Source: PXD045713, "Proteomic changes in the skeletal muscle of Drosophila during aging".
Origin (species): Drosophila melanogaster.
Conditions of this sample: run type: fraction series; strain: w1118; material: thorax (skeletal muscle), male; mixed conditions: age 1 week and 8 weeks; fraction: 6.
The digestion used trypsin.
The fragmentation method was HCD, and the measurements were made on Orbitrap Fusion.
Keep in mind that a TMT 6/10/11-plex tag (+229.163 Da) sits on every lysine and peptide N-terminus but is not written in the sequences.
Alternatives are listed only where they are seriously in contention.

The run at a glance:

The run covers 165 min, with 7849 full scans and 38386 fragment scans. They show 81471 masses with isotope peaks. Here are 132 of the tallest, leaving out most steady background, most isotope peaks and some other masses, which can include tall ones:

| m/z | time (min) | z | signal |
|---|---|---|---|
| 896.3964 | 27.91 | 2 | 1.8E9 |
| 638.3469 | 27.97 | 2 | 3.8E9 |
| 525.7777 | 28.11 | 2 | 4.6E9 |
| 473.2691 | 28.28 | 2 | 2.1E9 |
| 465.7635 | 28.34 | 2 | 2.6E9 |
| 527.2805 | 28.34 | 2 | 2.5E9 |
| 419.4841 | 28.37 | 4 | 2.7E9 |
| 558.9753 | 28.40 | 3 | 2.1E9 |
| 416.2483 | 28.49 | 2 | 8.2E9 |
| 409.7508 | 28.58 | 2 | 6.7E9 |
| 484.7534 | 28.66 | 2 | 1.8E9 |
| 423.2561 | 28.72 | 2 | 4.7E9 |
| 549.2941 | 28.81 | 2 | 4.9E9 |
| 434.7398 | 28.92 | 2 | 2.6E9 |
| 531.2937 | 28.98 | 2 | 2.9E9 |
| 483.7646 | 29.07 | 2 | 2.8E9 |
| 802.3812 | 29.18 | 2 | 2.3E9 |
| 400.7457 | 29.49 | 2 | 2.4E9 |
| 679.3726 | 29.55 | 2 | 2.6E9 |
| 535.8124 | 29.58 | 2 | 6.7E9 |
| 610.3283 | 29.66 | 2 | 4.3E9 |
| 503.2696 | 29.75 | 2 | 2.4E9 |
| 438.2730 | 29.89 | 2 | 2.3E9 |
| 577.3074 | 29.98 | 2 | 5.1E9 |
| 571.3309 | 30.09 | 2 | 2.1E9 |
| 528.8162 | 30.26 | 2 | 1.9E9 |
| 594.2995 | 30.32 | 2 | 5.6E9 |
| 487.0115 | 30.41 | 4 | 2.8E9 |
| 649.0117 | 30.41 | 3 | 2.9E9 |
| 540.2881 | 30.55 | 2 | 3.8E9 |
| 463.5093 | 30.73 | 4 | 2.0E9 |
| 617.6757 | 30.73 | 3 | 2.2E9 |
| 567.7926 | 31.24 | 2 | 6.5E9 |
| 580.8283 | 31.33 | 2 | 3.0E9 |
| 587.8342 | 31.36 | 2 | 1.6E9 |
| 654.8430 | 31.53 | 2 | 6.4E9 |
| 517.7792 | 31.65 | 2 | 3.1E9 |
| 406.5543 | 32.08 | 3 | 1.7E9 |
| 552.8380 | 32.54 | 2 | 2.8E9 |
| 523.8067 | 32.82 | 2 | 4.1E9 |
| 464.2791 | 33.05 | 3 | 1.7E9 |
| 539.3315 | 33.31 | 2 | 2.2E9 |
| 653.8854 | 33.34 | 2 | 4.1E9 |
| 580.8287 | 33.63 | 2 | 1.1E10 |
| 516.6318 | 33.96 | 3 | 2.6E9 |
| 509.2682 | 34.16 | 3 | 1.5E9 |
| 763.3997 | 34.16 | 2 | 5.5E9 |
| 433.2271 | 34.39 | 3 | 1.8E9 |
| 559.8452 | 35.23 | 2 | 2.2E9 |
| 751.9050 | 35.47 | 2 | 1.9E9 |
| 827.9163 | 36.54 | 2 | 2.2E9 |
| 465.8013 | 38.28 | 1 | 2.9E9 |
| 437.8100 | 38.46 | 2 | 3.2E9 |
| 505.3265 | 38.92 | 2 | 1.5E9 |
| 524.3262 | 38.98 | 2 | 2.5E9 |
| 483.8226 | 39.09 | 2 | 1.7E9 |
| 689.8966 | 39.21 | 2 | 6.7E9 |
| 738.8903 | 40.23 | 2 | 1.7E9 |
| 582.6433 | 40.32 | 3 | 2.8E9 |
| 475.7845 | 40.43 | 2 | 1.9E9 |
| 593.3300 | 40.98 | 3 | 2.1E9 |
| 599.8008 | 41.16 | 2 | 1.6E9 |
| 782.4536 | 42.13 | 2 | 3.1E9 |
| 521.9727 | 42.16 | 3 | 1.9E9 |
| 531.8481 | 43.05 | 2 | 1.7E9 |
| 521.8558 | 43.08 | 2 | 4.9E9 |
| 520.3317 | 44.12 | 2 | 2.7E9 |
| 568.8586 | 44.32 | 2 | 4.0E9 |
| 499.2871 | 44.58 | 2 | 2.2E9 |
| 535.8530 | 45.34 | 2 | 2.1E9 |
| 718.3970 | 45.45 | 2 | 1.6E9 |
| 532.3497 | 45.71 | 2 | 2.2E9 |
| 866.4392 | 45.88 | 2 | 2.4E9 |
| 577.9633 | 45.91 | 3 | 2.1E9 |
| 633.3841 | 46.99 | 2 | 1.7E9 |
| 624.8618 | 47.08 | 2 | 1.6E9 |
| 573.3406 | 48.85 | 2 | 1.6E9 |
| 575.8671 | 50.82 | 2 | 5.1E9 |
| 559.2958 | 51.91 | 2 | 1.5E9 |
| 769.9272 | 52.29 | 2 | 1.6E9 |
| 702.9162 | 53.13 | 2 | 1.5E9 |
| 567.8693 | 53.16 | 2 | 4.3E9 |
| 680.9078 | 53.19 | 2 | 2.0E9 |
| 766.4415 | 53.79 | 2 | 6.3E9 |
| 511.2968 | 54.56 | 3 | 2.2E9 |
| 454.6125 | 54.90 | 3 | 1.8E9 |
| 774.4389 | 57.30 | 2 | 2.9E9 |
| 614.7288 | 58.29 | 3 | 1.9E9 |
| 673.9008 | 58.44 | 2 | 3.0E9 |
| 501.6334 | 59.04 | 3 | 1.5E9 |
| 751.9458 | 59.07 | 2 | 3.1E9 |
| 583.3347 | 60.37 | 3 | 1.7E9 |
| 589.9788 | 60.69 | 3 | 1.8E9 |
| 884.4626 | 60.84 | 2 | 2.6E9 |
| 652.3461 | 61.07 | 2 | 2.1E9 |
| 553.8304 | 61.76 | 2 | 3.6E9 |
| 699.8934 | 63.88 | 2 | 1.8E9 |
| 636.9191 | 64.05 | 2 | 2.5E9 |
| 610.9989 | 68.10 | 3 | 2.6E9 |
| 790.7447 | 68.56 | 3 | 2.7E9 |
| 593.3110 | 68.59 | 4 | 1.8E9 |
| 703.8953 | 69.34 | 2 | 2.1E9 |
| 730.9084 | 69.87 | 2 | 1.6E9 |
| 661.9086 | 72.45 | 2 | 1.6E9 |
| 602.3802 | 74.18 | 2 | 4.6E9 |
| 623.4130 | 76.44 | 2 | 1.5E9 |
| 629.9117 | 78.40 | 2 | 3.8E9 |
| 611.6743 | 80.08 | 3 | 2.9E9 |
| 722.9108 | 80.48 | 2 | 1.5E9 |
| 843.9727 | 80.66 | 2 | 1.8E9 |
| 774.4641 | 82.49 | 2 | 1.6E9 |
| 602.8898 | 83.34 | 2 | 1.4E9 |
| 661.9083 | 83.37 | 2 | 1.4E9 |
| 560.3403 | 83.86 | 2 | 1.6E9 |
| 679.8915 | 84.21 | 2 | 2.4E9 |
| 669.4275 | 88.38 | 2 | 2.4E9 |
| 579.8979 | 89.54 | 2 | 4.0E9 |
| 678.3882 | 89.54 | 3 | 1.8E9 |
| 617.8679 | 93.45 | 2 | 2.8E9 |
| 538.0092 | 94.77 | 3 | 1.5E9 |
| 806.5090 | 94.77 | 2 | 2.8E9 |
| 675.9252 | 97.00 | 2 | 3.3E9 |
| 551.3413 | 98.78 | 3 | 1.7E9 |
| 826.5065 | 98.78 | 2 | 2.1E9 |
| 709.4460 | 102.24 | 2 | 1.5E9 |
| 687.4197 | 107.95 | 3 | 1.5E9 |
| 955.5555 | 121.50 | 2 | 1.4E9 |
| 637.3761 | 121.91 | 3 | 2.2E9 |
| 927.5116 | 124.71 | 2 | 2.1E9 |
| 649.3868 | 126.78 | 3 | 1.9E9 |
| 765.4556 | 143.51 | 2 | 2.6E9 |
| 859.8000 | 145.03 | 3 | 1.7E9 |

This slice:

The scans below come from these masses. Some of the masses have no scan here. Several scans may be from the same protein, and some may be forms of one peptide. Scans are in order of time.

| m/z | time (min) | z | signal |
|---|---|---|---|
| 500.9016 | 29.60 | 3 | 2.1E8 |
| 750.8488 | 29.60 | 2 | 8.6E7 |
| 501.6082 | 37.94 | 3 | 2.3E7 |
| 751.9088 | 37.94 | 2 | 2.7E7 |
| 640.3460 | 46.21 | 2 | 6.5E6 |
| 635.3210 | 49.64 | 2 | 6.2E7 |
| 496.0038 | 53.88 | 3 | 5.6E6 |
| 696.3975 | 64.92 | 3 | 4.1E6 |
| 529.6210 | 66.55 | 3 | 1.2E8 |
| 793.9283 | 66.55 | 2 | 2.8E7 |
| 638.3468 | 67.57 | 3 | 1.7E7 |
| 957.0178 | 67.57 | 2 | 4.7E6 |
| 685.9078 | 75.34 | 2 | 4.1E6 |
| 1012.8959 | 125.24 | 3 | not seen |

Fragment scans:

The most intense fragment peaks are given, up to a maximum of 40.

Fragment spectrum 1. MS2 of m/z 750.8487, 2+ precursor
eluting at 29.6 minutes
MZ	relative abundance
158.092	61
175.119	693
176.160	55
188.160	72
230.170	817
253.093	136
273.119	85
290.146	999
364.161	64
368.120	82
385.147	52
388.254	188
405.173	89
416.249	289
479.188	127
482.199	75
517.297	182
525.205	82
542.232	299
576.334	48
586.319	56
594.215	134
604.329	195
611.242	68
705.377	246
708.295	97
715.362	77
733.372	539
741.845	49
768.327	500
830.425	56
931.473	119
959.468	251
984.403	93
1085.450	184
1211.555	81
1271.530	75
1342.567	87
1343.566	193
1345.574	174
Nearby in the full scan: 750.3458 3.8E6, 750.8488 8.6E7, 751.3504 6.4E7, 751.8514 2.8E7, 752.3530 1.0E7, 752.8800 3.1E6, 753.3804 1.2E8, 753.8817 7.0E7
Assignment: WTSEPEHDDR
Posterior probability: 99%
Identified fragments: 175.119 = y1; 290.146 = y2; 405.173 = y3; 542.232 = y4; 768.327 = y6; 984.403 = y8; 1085.450 = y9; 416.249 = b1; 517.297 = b2; 604.329 = b3; 733.372 = b4; 830.425 = b5; 959.468 = b6; 1211.555 = b8; 158.092 = y1-NH3; 273.119 = y2-NH3; 525.205 = y4-NH3; 586.319 = b3-H2O; 715.362 = b4-H2O; 388.254 = a1; 576.334 = a3; 705.377 = a4; 931.473 = a6; 741.845 = parent-H2O 2+; 253.093 = HD internal; 364.161 = PEH internal; 368.120 = HDD internal; 479.188 = PEHD internal; 594.215 = PEHDD internal; 230.170 = whole tag

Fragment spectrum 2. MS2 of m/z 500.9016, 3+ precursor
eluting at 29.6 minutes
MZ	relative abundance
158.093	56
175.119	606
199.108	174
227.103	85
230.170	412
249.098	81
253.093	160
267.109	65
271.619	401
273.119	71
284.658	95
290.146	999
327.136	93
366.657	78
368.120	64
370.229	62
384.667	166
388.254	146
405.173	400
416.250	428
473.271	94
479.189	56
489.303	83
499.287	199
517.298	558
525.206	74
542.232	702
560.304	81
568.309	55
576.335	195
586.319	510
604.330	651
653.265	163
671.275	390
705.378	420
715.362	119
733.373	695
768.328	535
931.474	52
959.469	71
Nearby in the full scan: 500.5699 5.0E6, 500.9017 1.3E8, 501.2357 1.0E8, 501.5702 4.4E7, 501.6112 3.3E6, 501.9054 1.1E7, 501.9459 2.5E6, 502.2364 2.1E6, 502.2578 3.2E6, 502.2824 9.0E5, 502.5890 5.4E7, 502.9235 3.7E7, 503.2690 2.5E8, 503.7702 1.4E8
The same neutral mass as scan 1, in a different charge state and at about the same time. Shared peaks include scan 1's b3, b4, b6, y1, y2, y3, y4 and y6.
Assignment: WTSEPEHDDR
Posterior probability: 99%
Identified fragments: 175.119 = y1; 290.146 = y2; 405.173 = y3; 542.232 = y4; 271.619 = y4 2+; 671.275 = y5; 768.328 = y6; 384.667 = y6 2+; 416.250 = b1; 517.298 = b2; 604.330 = b3; 733.373 = b4; 959.469 = b6; 158.093 = y1-NH3; 273.119 = y2-NH3; 525.206 = y4-NH3; 653.265 = y5-H2O; 327.136 = y5-H2O 2+; 499.287 = b2-H2O; 586.319 = b3-H2O; 715.362 = b4-H2O; 388.254 = a1; 489.303 = a2; 576.335 = a3; 705.378 = a4; 931.474 = a6; 199.108 = EP-CO internal; 227.103 = EP internal; 249.098 = EH-H2O internal; 253.093 = HD internal; 267.109 = EH internal; 368.120 = HDD internal; 479.189 = PEHD internal; 230.170 = whole tag

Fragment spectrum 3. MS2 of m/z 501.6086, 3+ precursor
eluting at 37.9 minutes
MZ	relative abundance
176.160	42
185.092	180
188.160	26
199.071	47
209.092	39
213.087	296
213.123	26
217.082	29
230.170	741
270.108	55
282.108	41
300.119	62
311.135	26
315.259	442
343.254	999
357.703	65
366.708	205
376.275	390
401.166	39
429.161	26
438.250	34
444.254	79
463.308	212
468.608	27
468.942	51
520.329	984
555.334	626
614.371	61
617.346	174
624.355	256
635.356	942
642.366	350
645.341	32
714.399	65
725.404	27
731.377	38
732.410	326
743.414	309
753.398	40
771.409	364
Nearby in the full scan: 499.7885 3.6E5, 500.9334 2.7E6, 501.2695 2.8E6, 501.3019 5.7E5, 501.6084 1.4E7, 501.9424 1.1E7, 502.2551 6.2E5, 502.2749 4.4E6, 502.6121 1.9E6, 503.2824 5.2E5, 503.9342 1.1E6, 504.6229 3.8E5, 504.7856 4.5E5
Assignment: IPDSEPDGSK
Posterior probability: 99%
Identified fragments: 376.275 = y1; 463.308 = y2; 520.329 = y3; 635.356 = y4; 732.410 = y5; 366.708 = y5 2+; 343.254 = b1; 555.334 = b3; 642.366 = b4; 771.409 = b5; 617.346 = y4-H2O; 714.399 = y5-H2O; 357.703 = y5-H2O 2+; 624.355 = b4-H2O; 753.398 = b5-H2O; 315.259 = a1; 614.371 = a4; 743.414 = a5; 185.092 = PD-CO internal; 199.071 = SE-H2O internal; 213.087 = PD internal; 217.082 = SE internal; 270.108 = PDG internal; 282.108 = PDS-H2O internal; 300.119 = PDS internal; 429.161 = PDSE internal; 230.170 = whole tag

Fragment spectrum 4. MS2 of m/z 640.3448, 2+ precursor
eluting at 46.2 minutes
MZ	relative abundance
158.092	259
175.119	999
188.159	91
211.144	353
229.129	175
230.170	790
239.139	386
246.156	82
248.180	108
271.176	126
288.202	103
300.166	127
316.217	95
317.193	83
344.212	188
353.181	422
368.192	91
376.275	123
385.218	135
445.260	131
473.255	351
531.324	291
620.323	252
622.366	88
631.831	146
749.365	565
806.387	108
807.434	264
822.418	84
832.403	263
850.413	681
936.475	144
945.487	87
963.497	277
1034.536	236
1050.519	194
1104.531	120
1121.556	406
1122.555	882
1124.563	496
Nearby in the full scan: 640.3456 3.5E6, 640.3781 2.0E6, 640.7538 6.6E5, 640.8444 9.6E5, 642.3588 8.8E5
Assignment: NEFETLAAR
Posterior probability: 99%
Identified fragments: 175.119 = y1; 246.156 = y2; 317.193 = y3; 531.324 = y5; 807.434 = y7; 936.475 = y8; 344.212 = b1; 473.255 = b2; 620.323 = b3; 749.365 = b4; 850.413 = b5; 963.497 = b6; 1034.536 = b7; 158.092 = y1-NH3; 229.129 = y2-NH3; 300.166 = y3-NH3; 832.403 = b5-H2O; 945.487 = b6-H2O; 316.217 = a1; 445.260 = a2; 822.418 = a5; 631.831 = parent-NH3 2+; 230.170 = whole tag

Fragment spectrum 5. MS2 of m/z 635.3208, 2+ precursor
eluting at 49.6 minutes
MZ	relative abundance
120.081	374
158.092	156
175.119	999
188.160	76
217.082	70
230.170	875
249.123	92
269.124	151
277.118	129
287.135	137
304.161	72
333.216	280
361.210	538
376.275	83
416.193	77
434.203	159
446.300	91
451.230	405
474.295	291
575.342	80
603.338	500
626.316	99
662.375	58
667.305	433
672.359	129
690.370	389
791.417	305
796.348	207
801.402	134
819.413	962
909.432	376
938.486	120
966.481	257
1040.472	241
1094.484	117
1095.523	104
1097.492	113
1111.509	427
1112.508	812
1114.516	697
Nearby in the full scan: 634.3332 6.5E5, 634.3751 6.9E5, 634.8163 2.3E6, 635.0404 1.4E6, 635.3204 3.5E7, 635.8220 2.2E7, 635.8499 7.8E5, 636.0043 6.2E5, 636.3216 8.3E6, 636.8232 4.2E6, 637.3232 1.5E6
Assignment: MIESEFER
Posterior probability: 99%
Identified fragments: 175.119 = y1; 304.161 = y2; 451.230 = y3; 667.305 = y5; 796.348 = y6; 909.432 = y7; 361.210 = b1; 474.295 = b2; 603.338 = b3; 690.370 = b4; 819.413 = b5; 966.481 = b6; 1095.523 = b7; 158.092 = y1-NH3; 287.135 = y2-NH3; 434.203 = y3-NH3; 672.359 = b4-H2O; 801.402 = b5-H2O; 333.216 = a1; 446.300 = a2; 575.342 = a3; 662.375 = a4; 791.417 = a5; 938.486 = a6; 626.316 = parent-H2O 2+; 217.082 = ES internal; 249.123 = EF-CO internal; 277.118 = EF internal; 120.081 = Imm-F; 230.170 = whole tag

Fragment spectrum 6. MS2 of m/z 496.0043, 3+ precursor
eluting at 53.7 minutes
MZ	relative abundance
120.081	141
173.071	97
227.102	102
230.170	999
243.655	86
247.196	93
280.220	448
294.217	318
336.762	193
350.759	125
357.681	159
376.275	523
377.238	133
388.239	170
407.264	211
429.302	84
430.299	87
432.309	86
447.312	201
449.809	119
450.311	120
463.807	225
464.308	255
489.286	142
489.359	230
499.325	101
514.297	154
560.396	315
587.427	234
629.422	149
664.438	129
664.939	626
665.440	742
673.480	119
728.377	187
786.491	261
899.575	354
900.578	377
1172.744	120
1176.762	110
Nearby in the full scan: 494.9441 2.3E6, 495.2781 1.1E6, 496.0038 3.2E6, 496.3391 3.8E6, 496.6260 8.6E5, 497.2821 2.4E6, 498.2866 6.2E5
Assignment: KLPEIAK
Posterior probability: 99%
Identified fragments: 376.275 = y1; 447.312 = y2; 560.396 = y3; 786.491 = y5; 899.575 = y6; 587.427 = b1; 294.217 = b1 2+; 350.759 = b2 2+; 463.807 = b4 2+; 429.302 = y2-H2O; 230.170 = whole tag; 464.308 = b4 2+ isotope; 900.578 = y6 isotope

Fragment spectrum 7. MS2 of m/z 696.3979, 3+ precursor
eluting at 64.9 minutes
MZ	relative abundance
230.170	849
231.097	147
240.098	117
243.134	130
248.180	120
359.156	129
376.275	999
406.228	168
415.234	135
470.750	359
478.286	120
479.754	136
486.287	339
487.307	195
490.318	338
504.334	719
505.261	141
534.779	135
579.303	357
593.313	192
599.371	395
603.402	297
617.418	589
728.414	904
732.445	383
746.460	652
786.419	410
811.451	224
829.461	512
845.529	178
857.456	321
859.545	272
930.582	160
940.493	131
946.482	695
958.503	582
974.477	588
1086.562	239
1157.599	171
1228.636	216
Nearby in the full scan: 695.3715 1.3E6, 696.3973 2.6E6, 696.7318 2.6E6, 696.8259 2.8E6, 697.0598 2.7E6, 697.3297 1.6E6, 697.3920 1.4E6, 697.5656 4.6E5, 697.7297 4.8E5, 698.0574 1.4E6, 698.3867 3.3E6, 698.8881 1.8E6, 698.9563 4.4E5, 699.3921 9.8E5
Assignment: QQLETEQAAIELQK
Posterior probability: 99%
Identified fragments: 376.275 = y1; 504.334 = y2; 617.418 = y3; 746.460 = y4; 859.545 = y5; 930.582 = y6; 486.287 = b2; 599.371 = b3; 728.414 = b4; 829.461 = b5; 958.503 = b6; 1086.562 = b7; 1157.599 = b8; 1228.636 = b9; 487.307 = y2-NH3; 811.451 = b5-H2O; 940.493 = b6-H2O; 231.097 = ET internal; 243.134 = LE internal; 359.156 = TEQ internal; 230.170 = whole tag
Apparently also in the isolation window: LEEAGGATSAQIELNK (3+, m/z 697.06): 490.318 = y2; 603.402 = y3; 732.445 = y4; 786.419 = b6; 845.529 = y5; 857.456 = b7

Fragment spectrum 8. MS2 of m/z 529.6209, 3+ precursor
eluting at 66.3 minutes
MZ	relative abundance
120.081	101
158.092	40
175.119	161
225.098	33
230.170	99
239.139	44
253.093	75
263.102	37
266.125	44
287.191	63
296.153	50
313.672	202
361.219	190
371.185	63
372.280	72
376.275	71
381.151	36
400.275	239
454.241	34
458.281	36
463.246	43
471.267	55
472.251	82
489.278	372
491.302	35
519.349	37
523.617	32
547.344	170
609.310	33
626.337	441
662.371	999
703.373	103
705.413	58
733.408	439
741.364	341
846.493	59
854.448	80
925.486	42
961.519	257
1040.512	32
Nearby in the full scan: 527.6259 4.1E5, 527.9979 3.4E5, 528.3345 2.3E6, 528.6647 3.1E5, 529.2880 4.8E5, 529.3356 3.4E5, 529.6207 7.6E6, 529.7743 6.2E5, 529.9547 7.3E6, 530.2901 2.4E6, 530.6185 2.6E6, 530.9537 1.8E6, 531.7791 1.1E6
Assignment: GLFDALDHQSVR
Posterior probability: 99%
Identified fragments: 175.119 = y1; 361.219 = y3; 489.278 = y4; 626.337 = y5; 313.672 = y5 2+; 741.364 = y6; 371.185 = y6 2+; 854.448 = y7; 925.486 = y8; 463.246 = y8 2+; 1040.512 = y9; 287.191 = b1; 400.275 = b2; 547.344 = b3; 662.371 = b4; 733.408 = b5; 846.493 = b6; 961.519 = b7; 158.092 = y1-NH3; 471.267 = y4-H2O; 472.251 = y4-NH3; 609.310 = y5-NH3; 454.241 = y8-H2O 2+; 372.280 = a2; 519.349 = a3; 705.413 = a5; 523.617 = parent-H2O 3+; 225.098 = DH-CO internal; 253.093 = DH internal; 263.102 = FD internal; 266.125 = HQ internal; 381.151 = DHQ internal; 120.081 = Imm-F; 230.170 = whole tag

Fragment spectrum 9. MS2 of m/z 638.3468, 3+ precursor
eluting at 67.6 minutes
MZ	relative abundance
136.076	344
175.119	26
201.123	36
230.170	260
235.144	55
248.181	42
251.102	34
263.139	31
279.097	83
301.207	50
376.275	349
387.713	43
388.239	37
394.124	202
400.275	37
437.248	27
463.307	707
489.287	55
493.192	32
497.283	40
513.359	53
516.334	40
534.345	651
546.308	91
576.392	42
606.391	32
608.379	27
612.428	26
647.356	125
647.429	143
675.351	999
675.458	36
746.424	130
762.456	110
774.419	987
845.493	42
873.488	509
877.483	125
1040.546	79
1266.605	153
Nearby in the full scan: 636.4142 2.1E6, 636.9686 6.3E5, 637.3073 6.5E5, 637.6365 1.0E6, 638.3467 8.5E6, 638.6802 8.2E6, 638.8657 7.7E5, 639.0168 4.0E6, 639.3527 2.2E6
Assignment: ASTGEVVYDDLASK
Posterior probability: 99%
Identified fragments: 376.275 = y1; 463.307 = y2; 534.345 = y3; 647.429 = y4; 762.456 = y5; 877.483 = y6; 1040.546 = y7; 301.207 = b1; 388.239 = b2; 489.287 = b3; 546.308 = b4; 675.351 = b5; 774.419 = b6; 873.488 = b7; 1266.605 = b10; 516.334 = y3-H2O; 647.356 = a5; 746.424 = a6; 845.493 = a7; 235.144 = VY-CO internal; 251.102 = YD-CO internal; 263.139 = VY internal; 279.097 = YD internal; 394.124 = YDD internal; 493.192 = VYDD internal; 136.076 = Imm-Y; 230.170 = whole tag

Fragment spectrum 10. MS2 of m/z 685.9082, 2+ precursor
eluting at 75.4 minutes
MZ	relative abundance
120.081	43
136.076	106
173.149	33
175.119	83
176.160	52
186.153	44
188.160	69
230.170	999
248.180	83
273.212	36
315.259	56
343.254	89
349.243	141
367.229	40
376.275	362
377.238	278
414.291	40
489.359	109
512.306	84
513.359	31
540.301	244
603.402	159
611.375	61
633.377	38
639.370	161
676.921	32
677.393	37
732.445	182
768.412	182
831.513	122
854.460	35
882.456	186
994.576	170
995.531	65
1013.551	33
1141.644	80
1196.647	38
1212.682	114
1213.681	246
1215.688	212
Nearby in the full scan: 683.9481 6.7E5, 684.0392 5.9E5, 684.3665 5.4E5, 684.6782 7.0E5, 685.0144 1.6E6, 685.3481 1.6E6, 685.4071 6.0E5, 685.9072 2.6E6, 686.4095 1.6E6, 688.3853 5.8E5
Assignment: FYVENLK
Posterior probability: 99%
Identified fragments: 376.275 = y1; 489.359 = y2; 603.402 = y3; 732.445 = y4; 831.513 = y5; 994.576 = y6; 377.238 = b1; 540.301 = b2; 639.370 = b3; 768.412 = b4; 882.456 = b5; 995.531 = b6; 349.243 = a1; 512.306 = a2; 611.375 = a3; 854.460 = a5; 677.393 = parent-NH3 2+; 120.081 = Imm-F; 136.076 = Imm-Y; 230.170 = whole tag

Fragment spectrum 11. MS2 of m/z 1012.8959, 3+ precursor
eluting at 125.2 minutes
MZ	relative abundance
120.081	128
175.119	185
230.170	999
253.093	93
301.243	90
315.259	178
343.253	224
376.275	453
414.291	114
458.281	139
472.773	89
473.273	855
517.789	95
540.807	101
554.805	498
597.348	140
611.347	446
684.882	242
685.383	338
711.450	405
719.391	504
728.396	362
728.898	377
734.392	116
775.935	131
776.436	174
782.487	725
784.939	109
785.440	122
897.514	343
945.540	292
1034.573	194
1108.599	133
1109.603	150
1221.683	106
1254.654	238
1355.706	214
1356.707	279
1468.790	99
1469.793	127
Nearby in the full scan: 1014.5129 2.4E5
Assignment: KGGEDYIFSLLTGYHDAPAGVVLR
Posterior probability: 90%
Identified fragments: 175.119 = y1; 711.450 = y7; 782.487 = y8; 897.514 = y9; 1034.573 = y10; 517.789 = y10 2+; 1254.654 = y12; 1355.706 = y13; 1468.790 = y14; 945.540 = b5; 473.273 = b5 2+; 1108.599 = b6; 554.805 = b6 2+; 1221.683 = b7; 611.347 = b7 2+; 684.882 = b8 2+; 728.396 = b9 2+; 784.939 = b10 2+; 719.391 = b9-H2O 2+; 775.935 = b10-H2O 2+; 253.093 = HD internal; 120.081 = Imm-F; 230.170 = whole tag; 685.383 = b8 2+ isotope; 728.898 = b9 2+ isotope; 776.436 = b10-H2O 2+ isotope; 785.440 = b10 2+ isotope; 1109.603 = b6 isotope; 1356.707 = y13 isotope; 1469.793 = y14 isotope

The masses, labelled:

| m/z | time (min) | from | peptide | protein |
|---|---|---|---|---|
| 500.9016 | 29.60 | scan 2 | WTSEPEHDDR | Cyt-c1 |
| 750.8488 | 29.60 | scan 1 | WTSEPEHDDR | Cyt-c1 |
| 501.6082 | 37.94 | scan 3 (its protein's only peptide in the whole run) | IPDSEPDGSK | Uncharacterized protein, isoform C (M9PHS8) (rests on one peptide) |
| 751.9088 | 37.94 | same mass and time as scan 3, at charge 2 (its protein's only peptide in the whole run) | IPDSEPDGSK | Uncharacterized protein, isoform C (M9PHS8) (rests on one peptide) |
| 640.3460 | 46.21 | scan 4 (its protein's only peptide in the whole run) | NEFETLAAR | Spn43Ad (rests on one peptide) |
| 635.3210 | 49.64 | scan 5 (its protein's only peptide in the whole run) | MIESEFER | CG32500 (rests on one peptide) |
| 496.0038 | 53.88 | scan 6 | KLPEIAK | Oligopeptide transporter 1 (X2JCG8) |
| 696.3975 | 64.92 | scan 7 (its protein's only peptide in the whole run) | QQLETEQAAIELQK | Uncharacterized protein, isoform A (Q9VC50) (rests on one peptide) |
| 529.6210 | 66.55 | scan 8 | GLFDALDHQSVR | Cyt-c1 |
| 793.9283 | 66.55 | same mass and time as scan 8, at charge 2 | GLFDALDHQSVR | Cyt-c1 |
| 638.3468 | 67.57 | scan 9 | ASTGEVVYDDLASK | Oligopeptide transporter 1 (X2JCG8) |
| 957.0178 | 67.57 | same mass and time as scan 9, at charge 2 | ASTGEVVYDDLASK | Oligopeptide transporter 1 (X2JCG8) |
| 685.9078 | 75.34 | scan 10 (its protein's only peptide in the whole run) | FYVENLK | Prp40 (rests on one peptide) |
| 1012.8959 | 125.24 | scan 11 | KGGEDYIFSLLTGYHDAPAGVVLR | Cyt-c1 |

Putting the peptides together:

- Scans 1, 2, 8 and 11: 3 peptides of Cytochrome c1, heme protein, mitochondrial (Cyt-c1, Q9VRL0). These scans cover residues 81-92, 186-209 and 257-266 of its 307 residues.
- Scans 6 and 9: 2 peptides of Oligopeptide transporter 1 (CG32780, X2JCG8). These scans cover residues 82-88 and 617-630 of its 815 residues.